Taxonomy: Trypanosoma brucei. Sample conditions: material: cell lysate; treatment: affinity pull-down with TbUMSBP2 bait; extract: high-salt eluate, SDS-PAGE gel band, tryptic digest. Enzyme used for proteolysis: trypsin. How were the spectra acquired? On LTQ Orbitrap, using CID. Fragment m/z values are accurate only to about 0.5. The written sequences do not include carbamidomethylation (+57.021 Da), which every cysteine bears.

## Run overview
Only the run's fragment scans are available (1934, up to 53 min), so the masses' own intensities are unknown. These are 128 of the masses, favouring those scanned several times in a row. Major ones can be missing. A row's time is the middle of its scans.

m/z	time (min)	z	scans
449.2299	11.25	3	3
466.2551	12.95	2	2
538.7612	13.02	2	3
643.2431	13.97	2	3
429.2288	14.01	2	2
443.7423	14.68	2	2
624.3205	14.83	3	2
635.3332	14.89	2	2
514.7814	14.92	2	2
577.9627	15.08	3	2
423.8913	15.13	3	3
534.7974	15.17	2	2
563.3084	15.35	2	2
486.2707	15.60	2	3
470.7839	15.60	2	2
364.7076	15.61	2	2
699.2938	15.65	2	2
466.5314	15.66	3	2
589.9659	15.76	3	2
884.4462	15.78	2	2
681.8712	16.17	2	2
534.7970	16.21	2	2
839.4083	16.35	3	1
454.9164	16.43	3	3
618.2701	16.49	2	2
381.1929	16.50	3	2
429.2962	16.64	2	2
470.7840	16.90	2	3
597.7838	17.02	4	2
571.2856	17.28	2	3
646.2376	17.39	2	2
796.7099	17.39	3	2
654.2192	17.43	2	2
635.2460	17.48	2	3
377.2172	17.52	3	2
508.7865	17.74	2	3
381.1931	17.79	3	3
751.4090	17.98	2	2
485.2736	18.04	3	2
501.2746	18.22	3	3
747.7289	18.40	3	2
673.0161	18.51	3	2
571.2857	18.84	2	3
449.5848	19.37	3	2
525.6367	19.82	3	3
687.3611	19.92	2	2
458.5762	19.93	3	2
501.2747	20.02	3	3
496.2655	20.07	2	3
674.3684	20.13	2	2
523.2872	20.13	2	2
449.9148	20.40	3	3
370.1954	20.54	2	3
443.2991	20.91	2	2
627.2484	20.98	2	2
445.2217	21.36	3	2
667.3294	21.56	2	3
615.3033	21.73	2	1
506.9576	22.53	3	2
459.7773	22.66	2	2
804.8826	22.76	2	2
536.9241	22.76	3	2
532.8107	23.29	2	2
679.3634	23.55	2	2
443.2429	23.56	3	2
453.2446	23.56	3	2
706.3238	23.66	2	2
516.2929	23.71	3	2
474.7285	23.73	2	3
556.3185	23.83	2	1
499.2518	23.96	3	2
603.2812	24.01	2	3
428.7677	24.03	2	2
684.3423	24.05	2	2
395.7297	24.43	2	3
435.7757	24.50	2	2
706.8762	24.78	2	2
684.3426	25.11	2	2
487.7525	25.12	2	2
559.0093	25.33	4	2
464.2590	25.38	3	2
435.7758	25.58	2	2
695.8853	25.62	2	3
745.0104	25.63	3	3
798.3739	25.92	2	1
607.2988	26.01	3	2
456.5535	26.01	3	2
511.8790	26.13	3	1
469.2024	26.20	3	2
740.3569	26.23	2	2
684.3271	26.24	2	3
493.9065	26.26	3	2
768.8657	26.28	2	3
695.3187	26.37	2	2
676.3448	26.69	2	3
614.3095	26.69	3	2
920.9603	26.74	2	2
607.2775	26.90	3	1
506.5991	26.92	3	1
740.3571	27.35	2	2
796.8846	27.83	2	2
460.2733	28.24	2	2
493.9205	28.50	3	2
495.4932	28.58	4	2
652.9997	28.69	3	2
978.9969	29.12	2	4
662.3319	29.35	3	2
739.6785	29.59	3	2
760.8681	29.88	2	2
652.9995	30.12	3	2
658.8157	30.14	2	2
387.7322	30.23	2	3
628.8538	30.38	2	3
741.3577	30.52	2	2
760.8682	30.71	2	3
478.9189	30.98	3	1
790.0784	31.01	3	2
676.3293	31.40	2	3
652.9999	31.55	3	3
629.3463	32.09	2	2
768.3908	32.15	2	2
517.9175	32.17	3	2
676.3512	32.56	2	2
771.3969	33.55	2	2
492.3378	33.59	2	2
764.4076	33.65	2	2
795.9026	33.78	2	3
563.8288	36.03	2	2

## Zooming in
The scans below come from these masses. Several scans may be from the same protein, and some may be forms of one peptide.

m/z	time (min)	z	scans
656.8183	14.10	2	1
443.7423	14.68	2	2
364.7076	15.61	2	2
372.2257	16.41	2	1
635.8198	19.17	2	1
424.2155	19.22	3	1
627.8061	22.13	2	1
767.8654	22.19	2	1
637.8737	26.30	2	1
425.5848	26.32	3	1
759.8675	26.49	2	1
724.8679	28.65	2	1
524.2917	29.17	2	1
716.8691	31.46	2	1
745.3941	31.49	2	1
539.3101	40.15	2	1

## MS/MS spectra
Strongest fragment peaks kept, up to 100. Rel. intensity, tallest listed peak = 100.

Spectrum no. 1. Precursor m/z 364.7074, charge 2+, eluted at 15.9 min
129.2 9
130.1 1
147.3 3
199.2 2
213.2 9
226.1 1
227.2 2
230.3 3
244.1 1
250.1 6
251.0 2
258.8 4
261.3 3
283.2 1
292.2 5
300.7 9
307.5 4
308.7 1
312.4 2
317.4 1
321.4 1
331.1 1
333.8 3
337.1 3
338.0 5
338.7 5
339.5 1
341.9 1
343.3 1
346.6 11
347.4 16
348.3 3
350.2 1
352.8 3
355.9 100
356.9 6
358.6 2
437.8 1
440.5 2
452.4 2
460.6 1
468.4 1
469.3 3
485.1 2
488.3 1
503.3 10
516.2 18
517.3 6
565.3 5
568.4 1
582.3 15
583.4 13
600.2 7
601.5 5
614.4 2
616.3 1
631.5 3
Peptide call: not identified

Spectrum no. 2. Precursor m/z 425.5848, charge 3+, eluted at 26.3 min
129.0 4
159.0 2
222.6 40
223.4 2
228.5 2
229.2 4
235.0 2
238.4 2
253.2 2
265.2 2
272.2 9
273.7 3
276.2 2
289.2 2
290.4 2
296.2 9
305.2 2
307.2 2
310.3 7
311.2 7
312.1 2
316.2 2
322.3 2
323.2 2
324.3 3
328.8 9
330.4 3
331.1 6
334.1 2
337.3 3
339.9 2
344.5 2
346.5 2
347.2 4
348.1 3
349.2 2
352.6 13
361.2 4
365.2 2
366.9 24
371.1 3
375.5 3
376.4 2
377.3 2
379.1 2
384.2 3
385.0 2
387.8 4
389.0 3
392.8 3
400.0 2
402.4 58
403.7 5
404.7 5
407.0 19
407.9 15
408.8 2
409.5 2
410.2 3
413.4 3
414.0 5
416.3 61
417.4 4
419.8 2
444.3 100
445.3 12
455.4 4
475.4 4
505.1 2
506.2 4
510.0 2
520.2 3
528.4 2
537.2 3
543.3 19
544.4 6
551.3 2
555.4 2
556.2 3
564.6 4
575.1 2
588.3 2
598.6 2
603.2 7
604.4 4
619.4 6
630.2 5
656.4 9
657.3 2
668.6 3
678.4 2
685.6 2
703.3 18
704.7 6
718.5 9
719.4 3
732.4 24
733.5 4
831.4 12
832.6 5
Peptide call: VKDLYLVPAEK
Confidence: 99%
Source protein: Eukaryotic translation initiation factor 3 subunit A (Tb07.2F2.320, Q57VK2)
Peaks accounted for: 222.6: y4++, 272.2: y5++, 276.2: y2, 328.8: y6++, 347.2: y3, 366.9: b6++, 416.3: b7++, 444.3: y4, 445.3: y4 M+1, 543.3: y5, 544.4: y5 M+1, 619.4: b5, 656.4: y6, 657.3: y6 M+1, 732.4: b6, 733.5: b6 M+1, 831.4: b7, 832.6: b7 M+1

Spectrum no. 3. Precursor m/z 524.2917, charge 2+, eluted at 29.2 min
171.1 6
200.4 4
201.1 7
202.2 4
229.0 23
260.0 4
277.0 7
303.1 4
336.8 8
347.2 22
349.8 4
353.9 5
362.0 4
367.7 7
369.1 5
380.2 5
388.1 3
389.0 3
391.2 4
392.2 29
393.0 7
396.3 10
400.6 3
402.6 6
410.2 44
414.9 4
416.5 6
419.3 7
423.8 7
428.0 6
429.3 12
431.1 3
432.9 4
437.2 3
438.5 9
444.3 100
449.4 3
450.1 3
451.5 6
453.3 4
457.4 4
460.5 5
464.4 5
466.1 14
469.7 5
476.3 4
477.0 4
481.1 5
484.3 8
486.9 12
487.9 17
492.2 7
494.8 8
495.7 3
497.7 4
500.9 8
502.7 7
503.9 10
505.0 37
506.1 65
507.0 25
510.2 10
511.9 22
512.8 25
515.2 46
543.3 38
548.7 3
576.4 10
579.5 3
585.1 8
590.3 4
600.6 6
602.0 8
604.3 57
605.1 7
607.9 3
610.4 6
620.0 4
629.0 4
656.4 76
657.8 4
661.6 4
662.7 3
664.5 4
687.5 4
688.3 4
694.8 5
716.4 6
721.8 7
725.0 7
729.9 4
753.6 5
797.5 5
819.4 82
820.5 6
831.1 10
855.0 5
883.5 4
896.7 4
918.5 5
Against scan 2, this peptide measures about 227.16 Da lighter. The peaks in common include scan 2's y3, y4, y5 and y6. Moved by the same mass: that scan's b5 to 392.2 (b3 here), b7 to 604.3 (b5 here).
Peptide call: DLYLVPAEK
Confidence: 99%
Source protein: Eukaryotic translation initiation factor 3 subunit A (Tb07.2F2.320, Q57VK2)
Peaks accounted for: 201.1: a2, 229.0: b2, 347.2: y3, 392.2: b3, 393.0: b3 M+1, 410.2: y7++, 444.3: y4, 515.2: precursor-H2O++, 543.3: y5, 604.3: b5, 656.4: y6, 819.4: y7, 820.5: y7 M+1, 883.5: b8-H2O

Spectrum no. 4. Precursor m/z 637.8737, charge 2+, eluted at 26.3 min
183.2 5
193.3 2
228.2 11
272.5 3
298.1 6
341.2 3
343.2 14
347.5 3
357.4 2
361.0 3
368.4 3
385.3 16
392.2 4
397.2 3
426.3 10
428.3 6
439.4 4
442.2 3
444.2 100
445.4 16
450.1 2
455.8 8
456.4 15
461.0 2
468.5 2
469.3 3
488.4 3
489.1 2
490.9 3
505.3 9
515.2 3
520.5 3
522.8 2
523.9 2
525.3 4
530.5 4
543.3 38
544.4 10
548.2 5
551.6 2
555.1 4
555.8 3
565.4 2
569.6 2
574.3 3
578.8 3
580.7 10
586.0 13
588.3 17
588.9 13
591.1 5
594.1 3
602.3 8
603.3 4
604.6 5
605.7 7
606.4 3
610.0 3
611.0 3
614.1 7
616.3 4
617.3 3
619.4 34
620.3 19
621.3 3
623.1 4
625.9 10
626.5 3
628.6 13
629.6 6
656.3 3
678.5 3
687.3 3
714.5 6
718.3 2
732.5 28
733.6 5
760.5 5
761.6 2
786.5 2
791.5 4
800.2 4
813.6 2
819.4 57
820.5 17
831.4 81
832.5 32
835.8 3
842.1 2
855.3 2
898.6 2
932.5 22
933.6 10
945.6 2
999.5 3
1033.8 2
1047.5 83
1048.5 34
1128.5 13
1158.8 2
Same neutral mass as scan 2, in a different charge state and at about the same time. Shared peaks include that scan's b5, b6, b7, y4, y5 and y6.
Peptide call: VKDLYLVPAEK
Confidence: 99%
Source protein: Eukaryotic translation initiation factor 3 subunit A (Tb07.2F2.320, Q57VK2)
Peaks accounted for: 228.2: b2, 343.2: b3, 428.3: a4, 444.2: y4, 445.4: y4 M+1, 525.3: y5-H2O, 543.3: y5, 544.4: y5 M+1, 588.3: y10++, 602.3: b5-NH3, 603.3: b5-NH3 M+1, 619.4: b5, 656.3: y6, 732.5: b6, 733.6: b6 M+1, 819.4: y7, 820.5: y7 M+1, 831.4: b7, 832.5: b7 M+1, 932.5: y8, 933.6: y8 M+1, 999.5: b9, 1047.5: y9, 1048.5: y9 M+1, 1128.5: b10

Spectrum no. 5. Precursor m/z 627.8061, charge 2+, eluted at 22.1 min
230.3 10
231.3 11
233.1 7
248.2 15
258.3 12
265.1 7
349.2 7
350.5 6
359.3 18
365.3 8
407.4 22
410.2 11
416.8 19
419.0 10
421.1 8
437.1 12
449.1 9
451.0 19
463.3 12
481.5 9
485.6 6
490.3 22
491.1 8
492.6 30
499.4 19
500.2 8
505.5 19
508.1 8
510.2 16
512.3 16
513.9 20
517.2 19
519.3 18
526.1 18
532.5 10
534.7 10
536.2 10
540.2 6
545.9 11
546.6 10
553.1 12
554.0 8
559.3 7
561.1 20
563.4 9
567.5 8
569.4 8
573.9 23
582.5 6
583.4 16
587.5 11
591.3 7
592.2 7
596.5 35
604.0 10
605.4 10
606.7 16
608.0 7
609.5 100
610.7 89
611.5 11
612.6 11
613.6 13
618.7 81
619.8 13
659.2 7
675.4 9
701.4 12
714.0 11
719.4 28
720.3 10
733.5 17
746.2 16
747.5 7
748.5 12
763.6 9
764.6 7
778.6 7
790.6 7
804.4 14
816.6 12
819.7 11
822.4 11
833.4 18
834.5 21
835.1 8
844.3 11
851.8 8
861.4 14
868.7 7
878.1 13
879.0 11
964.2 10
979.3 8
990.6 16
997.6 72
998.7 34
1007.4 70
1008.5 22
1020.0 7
Peptide call: WAYDKVDETK
Confidence: 99%
Source protein: Eukaryotic translation initiation factor 3 subunit A (Tb07.2F2.320, Q57VK2)
Peaks accounted for: 230.3: a2 or y2-H2O, 248.2: y2, 258.3: b2, 359.3: y3-H2O, 421.1: b3, 499.4: y8++, 536.2: b4, 591.3: y5, 618.7: precursor-H2O++, 719.4: y6, 720.3: y6 M+1, 763.6: b6, 834.5: y7, 997.6: y8, 998.7: y8 M+1, 1007.4: b8, 1008.5: b8 M+1

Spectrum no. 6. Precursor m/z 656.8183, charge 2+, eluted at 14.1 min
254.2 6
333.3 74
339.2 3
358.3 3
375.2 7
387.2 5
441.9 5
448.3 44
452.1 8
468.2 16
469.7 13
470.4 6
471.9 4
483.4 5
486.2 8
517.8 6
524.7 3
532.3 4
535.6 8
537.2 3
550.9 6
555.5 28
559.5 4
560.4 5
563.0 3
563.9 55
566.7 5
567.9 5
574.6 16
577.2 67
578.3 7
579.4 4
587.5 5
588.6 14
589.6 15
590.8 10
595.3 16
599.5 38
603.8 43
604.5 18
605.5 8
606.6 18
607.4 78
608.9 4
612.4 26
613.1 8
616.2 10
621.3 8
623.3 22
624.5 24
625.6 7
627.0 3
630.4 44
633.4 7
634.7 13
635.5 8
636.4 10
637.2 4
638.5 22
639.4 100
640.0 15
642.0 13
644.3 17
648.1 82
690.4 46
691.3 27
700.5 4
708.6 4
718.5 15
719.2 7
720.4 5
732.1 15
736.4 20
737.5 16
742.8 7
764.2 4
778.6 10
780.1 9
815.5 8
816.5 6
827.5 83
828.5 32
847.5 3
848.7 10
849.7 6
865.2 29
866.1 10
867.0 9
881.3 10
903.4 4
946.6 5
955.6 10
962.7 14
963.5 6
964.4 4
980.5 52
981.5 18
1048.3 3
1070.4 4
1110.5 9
Peptide call: VSGNQHLEDGTR
Confidence: 99%
Source protein: Eukaryotic translation initiation factor 3 subunit A (Tb07.2F2.320, Q57VK2)
Peaks accounted for: 333.3: y3, 358.3: b4, 448.3: y4, 486.2: b5, 563.9: y10++, 577.2: y5, 578.3: y5 M+1, 595.3: a6, 607.4: y11++, 623.3: b6, 648.1: precursor-H2O++, 690.4: y6, 736.4: b7, 827.5: y7, 828.5: y7 M+1, 847.5: b8-H2O, 955.6: y8, 980.5: b9, 981.5: b9 M+1

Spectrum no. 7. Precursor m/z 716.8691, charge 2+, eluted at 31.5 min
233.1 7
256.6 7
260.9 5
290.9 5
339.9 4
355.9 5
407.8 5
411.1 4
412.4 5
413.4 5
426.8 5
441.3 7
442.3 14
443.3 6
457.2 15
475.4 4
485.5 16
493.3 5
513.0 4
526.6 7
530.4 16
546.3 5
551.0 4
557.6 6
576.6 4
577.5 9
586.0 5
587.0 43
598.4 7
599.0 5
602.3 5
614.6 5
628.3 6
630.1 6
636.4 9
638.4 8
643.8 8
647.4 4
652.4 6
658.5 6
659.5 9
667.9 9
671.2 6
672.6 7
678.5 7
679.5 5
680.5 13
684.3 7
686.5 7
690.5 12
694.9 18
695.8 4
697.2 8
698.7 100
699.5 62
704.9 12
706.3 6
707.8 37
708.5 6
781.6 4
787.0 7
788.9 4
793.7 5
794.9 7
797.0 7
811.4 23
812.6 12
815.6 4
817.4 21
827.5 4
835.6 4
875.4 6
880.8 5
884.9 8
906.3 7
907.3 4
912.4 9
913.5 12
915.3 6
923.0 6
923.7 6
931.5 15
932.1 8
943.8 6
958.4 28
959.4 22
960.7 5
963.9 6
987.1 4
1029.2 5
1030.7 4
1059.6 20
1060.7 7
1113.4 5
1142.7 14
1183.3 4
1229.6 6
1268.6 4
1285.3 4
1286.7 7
Peptide call: EMLTFNVIGHSGK
Confidence: 99%
Source protein: Eukaryotic translation initiation factor 3 subunit A (Tb07.2F2.320, Q57VK2)
Peaks accounted for: 457.2: b4-H2O, 475.4: b4, 485.5: y5, 530.4: y10++, 587.0: y11++, 598.4: y6, 680.5: y7-NH3, 697.2: y7, 707.8: precursor-H2O++, 811.4: y8, 812.6: y8 M+1, 817.4: b7-H2O, 835.6: b7, 931.5: b8-NH3, 958.4: y9, 959.4: y9 M+1, 1059.6: y10, 1060.7: y10 M+1, 1142.7: b10, 1229.6: b11, 1268.6: b12-H2O

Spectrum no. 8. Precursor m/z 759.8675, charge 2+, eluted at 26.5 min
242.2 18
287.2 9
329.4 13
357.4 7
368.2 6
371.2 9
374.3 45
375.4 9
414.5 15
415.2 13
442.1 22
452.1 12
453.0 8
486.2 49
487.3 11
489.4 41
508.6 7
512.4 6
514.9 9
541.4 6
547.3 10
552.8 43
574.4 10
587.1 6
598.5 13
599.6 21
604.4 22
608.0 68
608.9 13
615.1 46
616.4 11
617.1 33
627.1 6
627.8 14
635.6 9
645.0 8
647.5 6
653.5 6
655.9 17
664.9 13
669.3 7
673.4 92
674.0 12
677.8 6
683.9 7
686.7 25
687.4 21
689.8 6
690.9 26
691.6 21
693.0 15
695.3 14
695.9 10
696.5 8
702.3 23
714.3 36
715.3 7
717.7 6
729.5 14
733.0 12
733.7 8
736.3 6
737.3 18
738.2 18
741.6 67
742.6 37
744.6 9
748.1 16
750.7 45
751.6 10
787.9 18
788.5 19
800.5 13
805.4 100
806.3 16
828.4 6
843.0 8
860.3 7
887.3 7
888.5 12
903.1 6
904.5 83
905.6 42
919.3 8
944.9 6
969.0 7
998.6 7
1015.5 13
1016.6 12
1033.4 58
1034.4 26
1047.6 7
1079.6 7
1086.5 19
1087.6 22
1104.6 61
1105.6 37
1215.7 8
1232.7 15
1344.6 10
Peptide call: (ac)-MLQAEVNSDDKAR
Confidence: 99%
Source protein: Eukaryotic translation initiation factor 3 subunit A (Tb07.2F2.320, Q57VK2)
Peaks accounted for: 287.2: b2, 374.3: y3, 375.4: y3 M+1, 415.2: b3, 486.2: b4, 487.3: b4 M+1, 489.4: y4, 552.8: y10++, 604.4: y5, 615.1: b5, 617.1: y11++, 691.6: y6, 714.3: b6, 715.3: b6 M+1, 750.7: precursor-H2O++, 805.4: y7, 806.3: y7 M+1, 828.4: b7, 904.5: y8, 905.6: y8 M+1, 1015.5: y9-H2O, 1033.4: y9, 1034.4: y9 M+1, 1086.5: y10-H2O, 1104.6: y10, 1105.6: y10 M+1, 1232.7: y11, 1344.6: b12

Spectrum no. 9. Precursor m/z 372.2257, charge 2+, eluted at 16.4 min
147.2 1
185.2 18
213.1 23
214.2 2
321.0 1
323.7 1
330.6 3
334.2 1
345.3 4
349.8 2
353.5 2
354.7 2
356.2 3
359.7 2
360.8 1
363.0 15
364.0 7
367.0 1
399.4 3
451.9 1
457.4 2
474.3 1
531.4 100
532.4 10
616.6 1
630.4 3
Peptide call: IVGEVAR
Confidence: 98%
Source protein: Eukaryotic translation initiation factor 3 subunit A (Tb07.2F2.320, Q57VK2)
Peaks accounted for: 185.2: a2, 213.1: b2, 345.3: y3, 363.0: precursor-H2O++, 399.4: b4, 531.4: y5, 532.4: y5 M+1, 630.4: y6

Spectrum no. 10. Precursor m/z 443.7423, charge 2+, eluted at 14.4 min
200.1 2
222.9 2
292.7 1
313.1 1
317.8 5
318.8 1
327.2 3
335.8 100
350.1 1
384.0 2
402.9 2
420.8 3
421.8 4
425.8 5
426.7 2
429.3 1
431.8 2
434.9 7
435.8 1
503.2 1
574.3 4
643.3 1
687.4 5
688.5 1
Peptide call: AQLAEAQR
Confidence: 90%
Source protein: Uncharacterized protein (Tb08.29O4.360, Q57VN3)
Peaks accounted for: 434.9: precursor-H2O++, 574.3: y5, 687.4: y6, 688.5: y6 M+1

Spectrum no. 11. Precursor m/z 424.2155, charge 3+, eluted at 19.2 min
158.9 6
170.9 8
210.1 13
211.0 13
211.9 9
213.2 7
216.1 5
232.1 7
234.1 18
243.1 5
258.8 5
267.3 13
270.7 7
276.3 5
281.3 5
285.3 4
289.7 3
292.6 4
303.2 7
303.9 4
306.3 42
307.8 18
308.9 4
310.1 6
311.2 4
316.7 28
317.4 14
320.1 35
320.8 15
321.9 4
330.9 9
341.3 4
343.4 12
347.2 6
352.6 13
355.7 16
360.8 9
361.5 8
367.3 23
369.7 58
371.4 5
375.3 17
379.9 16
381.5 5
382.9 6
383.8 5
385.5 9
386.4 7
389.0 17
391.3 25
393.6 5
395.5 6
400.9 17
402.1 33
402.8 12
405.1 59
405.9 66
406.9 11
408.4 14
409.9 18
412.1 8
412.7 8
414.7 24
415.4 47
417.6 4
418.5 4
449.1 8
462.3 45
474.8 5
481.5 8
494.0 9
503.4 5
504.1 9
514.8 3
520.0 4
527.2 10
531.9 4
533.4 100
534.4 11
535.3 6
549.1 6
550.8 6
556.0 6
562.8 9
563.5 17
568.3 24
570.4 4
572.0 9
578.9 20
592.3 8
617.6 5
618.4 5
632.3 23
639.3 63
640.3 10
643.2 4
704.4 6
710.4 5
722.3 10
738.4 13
Peptide call: SHDEVAVASEVK
Confidence: 99%
Source protein: Uncharacterized protein (Tb08.29O4.360, Q57VN3)
Peaks accounted for: 316.7: y6++, 320.1: b6++, 369.7: b7++, 375.3: y3, 402.1: y8++, 405.1: b8++, 449.1: b9++, 462.3: y4, 533.4: y5, 534.4: y5 M+1, 562.8: b11++, 568.3: b5, 592.3: y11++, 632.3: y6, 639.3: b6, 640.3: b6 M+1, 738.4: b7

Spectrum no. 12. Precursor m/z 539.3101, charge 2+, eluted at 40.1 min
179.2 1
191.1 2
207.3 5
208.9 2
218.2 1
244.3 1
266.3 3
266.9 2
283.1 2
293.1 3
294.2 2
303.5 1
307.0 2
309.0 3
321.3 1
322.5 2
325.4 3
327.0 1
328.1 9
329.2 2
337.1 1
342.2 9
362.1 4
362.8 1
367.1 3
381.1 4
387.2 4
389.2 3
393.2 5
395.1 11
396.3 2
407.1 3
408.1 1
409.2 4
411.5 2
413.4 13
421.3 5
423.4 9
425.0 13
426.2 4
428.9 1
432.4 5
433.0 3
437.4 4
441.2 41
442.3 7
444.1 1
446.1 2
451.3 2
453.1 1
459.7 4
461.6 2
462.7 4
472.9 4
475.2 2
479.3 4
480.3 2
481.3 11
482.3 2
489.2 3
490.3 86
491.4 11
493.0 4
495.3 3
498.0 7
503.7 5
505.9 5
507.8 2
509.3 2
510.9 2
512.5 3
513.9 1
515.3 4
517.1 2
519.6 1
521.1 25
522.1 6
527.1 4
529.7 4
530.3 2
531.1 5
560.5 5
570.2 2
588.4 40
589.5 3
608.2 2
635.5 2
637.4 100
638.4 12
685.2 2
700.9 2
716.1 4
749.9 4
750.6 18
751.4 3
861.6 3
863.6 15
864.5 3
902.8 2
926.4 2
Peptide call: VDLLFPAFR
Confidence: 99%
Source protein: Eukaryotic translation initiation factor 3 subunit A (Tb07.2F2.320, Q57VK2)
Peaks accounted for: 328.1: b3, 393.2: y3, 413.4: a4, 423.4: b4-H2O, 441.2: b4, 442.3: b4 M+1, 490.3: y4, 491.4: y4 M+1, 588.4: b5, 589.5: b5 M+1, 637.4: y5, 638.4: y5 M+1, 750.6: y6, 863.6: y7, 864.5: y7 M+1

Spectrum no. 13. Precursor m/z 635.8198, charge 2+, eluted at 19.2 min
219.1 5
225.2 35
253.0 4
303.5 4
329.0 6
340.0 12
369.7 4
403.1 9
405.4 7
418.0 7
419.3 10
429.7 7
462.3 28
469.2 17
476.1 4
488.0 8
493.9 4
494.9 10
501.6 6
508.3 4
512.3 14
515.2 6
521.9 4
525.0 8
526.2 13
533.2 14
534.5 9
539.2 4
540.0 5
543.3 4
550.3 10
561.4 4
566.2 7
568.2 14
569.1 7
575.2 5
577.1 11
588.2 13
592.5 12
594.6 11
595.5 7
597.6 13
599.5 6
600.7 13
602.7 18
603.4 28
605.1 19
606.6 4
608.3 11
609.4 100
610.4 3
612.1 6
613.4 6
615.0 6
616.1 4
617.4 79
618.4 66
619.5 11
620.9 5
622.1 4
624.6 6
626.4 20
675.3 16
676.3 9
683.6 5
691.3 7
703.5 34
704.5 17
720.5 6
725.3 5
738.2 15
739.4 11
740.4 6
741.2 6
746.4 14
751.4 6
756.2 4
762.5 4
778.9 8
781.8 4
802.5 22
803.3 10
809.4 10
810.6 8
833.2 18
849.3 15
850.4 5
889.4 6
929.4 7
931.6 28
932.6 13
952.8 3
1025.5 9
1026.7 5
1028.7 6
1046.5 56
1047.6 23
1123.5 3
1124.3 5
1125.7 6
Same neutral mass as scan 11, in a different charge state and at about the same time. The peaks in common include that scan's b5, b7, y4, y5 and y11++.
Peptide call: SHDEVAVASEVK
Confidence: 99%
Source protein: Uncharacterized protein (Tb08.29O4.360, Q57VN3)
Peaks accounted for: 225.2: b2, 340.0: b3, 462.3: y4, 469.2: b4, 533.2: y5, 550.3: b5-H2O, 568.2: b5, 569.1: b5 M+1, 592.5: y11++, 703.5: y7, 704.5: y7 M+1, 738.2: b7, 802.5: y8, 803.3: y8 M+1, 809.4: b8, 931.6: y9, 932.6: y9 M+1, 1025.5: b10, 1026.7: b10 M+1, 1046.5: y10, 1047.6: y10 M+1

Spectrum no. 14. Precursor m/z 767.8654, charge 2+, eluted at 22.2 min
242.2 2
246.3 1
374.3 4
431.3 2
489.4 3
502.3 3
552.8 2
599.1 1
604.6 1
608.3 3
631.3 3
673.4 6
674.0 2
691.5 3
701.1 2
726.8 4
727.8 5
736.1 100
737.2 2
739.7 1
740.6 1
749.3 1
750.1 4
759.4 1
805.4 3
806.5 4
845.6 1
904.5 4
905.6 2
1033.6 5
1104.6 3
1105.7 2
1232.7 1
Relative to scan 8, the neutral mass is about 16.00 Da heavier. Shared peaks include scan 8's y3, y4, y6, y7, y8, y9 and y10. Shifted by that mass: that scan's b3 to 431.3, b4 to 502.3, b5 to 631.3.
Peptide call: (ac)-M(ox)LQAEVNSDDKAR
Confidence: 99%
Source protein: Eukaryotic translation initiation factor 3 subunit A (Tb07.2F2.320, Q57VK2)
Peaks accounted for: 374.3: y3, 431.3: b3, 489.4: y4, 502.3: b4, 631.3: b5, 691.5: y6, 805.4: y7, 904.5: y8, 905.6: y8 M+1, 1033.6: y9, 1104.6: y10, 1105.7: y10 M+1

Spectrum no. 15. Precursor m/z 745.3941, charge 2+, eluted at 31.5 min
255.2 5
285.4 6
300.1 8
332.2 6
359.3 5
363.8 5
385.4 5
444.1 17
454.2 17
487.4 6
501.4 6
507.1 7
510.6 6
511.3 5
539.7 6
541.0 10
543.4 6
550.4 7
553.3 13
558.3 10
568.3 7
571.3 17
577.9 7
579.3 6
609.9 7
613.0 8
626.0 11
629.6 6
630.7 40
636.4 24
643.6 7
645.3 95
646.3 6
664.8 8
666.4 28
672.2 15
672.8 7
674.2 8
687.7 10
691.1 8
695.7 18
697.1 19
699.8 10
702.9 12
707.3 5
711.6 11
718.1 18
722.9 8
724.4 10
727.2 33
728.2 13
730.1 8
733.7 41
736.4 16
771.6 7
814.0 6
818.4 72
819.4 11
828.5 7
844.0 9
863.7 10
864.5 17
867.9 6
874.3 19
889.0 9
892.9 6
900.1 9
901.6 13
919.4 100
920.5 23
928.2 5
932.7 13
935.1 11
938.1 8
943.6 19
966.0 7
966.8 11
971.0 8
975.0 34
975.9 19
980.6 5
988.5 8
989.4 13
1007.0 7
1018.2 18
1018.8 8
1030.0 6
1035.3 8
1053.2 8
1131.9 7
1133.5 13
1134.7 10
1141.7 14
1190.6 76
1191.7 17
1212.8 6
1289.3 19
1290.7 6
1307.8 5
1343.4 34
Peptide call: SIVGDVTDSEQVLK
Confidence: 99%
Source protein: Calpain-like cysteine peptidase, putative cysteine peptidase, Clan CA, family C2, putative (TB927.1.2100, Q4GZ11)
Peaks accounted for: 300.1: b3, 359.3: y3, 444.1: a5, 454.2: b5-H2O, 487.4: y4, 553.3: b6-H2O, 571.3: b6, 645.3: y12++, 672.2: b7, 736.4: precursor-H2O++, 818.4: y7, 819.4: y7 M+1, 874.3: b9, 919.4: y8, 920.5: y8 M+1, 1133.5: y10, 1190.6: y11, 1191.7: y11 M+1, 1289.3: y12, 1343.4: b13

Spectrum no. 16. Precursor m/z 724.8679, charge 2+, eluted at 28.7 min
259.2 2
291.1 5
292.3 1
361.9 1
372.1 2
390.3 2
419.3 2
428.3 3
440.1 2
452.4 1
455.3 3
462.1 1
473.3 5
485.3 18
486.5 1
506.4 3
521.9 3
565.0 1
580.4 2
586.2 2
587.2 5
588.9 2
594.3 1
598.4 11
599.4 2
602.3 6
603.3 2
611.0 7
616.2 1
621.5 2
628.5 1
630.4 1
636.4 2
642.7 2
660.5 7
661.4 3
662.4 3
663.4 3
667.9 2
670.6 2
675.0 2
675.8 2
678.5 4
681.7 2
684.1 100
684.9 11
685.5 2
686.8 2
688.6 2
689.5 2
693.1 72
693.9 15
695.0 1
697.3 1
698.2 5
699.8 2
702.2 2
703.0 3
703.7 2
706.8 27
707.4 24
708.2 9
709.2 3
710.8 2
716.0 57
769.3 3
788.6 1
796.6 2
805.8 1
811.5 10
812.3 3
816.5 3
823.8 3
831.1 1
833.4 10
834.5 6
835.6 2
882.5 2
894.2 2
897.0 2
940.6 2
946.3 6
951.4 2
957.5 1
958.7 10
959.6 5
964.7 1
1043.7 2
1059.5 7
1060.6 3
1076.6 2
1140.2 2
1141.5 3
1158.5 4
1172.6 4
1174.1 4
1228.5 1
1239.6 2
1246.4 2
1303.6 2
Against scan 7, the neutral mass is about 16.00 Da heavier. Recurring here: that scan's y5, y6, y8, y9 and y10. Moved by the same mass: scan 7's b10 to 1158.5.
Peptide call: EM(ox)LTFNVIGHSGK
Confidence: 99%
Source protein: Eukaryotic translation initiation factor 3 subunit A (Tb07.2F2.320, Q57VK2)
Peaks accounted for: 372.1: b3-H2O, 428.3: y4, 473.3: b4-H2O, 485.3: y5, 486.5: y5 M+1, 598.4: y6, 599.4: y6 M+1, 660.5: y12++, 716.0: precursor-H2O++, 811.5: y8, 812.3: y8 M+1, 833.4: b7-H2O, 940.6: y9-H2O, 958.7: y9, 959.6: y9 M+1, 1059.5: y10, 1060.6: y10 M+1, 1141.5: b10-NH3, 1158.5: b10, 1172.6: y11

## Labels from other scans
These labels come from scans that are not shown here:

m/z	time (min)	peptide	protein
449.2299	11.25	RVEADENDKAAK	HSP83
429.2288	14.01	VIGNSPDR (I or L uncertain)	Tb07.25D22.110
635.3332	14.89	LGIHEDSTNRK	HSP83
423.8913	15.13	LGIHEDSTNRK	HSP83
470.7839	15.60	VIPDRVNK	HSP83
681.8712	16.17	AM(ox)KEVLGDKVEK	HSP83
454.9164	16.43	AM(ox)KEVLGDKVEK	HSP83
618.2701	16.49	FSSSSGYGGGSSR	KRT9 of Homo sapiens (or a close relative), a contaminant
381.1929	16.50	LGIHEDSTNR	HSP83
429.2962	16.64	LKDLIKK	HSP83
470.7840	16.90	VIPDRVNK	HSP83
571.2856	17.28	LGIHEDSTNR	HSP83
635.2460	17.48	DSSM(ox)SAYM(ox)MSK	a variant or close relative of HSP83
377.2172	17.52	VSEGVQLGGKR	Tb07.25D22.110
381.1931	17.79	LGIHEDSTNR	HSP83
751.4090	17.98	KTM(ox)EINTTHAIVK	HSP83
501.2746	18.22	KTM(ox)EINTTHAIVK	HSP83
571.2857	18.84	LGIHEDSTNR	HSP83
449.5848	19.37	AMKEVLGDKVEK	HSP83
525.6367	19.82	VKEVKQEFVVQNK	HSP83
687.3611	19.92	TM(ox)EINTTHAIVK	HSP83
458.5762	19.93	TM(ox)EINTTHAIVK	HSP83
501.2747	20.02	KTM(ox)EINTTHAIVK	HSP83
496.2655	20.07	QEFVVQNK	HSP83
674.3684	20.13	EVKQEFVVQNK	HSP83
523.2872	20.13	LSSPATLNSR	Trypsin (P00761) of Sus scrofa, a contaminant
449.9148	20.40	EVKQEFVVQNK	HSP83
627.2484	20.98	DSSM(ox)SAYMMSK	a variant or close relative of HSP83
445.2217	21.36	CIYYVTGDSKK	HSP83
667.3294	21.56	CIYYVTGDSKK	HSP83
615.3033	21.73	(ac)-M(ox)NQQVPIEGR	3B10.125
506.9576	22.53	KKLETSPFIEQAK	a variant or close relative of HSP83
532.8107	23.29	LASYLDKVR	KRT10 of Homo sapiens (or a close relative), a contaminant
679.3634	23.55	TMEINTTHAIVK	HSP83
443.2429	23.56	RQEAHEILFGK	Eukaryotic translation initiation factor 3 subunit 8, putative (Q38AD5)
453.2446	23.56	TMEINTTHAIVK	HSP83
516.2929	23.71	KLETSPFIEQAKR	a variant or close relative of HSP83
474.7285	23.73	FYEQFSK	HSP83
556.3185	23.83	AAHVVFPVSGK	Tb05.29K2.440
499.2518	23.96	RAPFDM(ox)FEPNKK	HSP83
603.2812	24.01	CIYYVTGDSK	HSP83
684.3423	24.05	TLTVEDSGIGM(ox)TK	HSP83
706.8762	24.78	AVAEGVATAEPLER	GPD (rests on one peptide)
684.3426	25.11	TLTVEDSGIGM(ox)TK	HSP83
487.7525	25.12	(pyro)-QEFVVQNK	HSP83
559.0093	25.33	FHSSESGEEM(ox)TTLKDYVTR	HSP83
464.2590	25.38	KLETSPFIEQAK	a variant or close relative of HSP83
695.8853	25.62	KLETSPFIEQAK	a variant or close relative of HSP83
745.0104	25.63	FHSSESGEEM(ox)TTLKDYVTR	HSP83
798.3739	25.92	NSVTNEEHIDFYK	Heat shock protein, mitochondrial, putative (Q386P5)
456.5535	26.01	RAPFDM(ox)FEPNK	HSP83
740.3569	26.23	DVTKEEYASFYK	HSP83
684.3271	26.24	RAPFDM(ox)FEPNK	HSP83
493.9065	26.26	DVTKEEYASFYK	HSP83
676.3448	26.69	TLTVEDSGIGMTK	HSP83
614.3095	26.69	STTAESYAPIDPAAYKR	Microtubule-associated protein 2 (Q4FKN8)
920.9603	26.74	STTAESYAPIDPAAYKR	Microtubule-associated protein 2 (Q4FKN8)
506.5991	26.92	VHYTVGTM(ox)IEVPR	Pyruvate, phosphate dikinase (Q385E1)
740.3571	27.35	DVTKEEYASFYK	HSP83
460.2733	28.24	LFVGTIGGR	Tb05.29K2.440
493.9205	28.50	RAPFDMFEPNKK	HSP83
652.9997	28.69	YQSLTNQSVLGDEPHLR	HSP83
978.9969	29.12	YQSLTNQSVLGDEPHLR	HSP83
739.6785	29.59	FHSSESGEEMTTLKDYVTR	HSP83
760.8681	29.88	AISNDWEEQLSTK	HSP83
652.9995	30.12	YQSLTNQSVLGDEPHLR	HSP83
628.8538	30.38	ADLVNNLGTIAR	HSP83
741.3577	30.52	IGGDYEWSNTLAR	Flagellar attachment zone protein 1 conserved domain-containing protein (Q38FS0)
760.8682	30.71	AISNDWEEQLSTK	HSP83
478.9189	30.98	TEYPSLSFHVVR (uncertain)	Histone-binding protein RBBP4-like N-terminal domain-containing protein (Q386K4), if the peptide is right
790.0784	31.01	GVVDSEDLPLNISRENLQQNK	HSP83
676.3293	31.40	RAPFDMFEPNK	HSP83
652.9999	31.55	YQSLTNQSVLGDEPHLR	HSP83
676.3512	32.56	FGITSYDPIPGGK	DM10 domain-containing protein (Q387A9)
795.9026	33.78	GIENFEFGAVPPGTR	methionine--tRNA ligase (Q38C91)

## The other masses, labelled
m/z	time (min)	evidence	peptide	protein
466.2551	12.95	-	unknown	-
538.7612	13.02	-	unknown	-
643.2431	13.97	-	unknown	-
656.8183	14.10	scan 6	VSGNQHLEDGTR	Tb07.2F2.320
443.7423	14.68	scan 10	AQLAEAQR	Tb08.29O4.360
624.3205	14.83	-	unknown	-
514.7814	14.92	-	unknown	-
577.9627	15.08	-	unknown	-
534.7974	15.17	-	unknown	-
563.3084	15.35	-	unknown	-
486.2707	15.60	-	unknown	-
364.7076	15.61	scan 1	unknown	-
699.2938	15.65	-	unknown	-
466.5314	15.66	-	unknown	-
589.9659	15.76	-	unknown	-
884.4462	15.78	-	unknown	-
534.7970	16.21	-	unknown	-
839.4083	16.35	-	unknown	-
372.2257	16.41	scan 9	IVGEVAR	Tb07.2F2.320
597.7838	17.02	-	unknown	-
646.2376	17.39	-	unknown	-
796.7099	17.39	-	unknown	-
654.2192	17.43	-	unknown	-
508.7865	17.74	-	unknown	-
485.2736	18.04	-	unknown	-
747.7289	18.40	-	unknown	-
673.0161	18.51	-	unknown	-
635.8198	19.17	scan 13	SHDEVAVASEVK	Tb08.29O4.360
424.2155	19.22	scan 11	SHDEVAVASEVK	Tb08.29O4.360
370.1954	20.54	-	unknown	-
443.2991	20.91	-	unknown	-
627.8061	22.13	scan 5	WAYDKVDETK	Tb07.2F2.320
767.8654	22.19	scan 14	(ac)-M(ox)LQAEVNSDDKAR	Tb07.2F2.320
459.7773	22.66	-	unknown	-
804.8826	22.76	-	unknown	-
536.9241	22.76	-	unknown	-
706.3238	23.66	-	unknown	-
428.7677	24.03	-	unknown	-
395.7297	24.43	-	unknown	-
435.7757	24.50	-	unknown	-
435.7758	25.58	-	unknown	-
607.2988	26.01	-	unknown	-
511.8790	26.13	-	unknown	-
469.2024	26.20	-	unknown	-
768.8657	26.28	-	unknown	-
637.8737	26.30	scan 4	VKDLYLVPAEK	Tb07.2F2.320
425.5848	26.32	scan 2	VKDLYLVPAEK	Tb07.2F2.320
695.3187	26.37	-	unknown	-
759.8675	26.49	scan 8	(ac)-MLQAEVNSDDKAR	Tb07.2F2.320
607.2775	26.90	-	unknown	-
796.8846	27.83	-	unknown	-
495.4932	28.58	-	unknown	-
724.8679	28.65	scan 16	EM(ox)LTFNVIGHSGK	Tb07.2F2.320
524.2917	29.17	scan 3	DLYLVPAEK	Tb07.2F2.320
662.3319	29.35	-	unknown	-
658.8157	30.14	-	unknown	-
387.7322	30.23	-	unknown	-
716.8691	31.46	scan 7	EMLTFNVIGHSGK	Tb07.2F2.320
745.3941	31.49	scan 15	SIVGDVTDSEQVLK	Calpain-like cysteine peptidase, putative cysteine peptidase, Clan CA, family C2, putative (Q4GZ11)
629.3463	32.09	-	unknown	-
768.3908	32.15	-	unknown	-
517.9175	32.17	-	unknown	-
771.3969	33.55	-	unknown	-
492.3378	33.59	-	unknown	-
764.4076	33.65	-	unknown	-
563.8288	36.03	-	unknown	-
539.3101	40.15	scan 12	VDLLFPAFR	Tb07.2F2.320

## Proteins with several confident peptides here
- Scans 2, 3, 4, 5, 6, 7, 8, 9, 12, 14 and 16: 8 peptides of Eukaryotic translation initiation factor 3 subunit A (Tb07.2F2.320, Q57VK2). These scans cover residues 1-13, 69-77, 83-94, 110-119 and 141-171 of its 762 residues.
- Scans 10, 11 and 13: 2 peptides of Uncharacterized protein (Tb08.29O4.360, Q57VN3). These scans cover residues 272-291 of its 686 residues.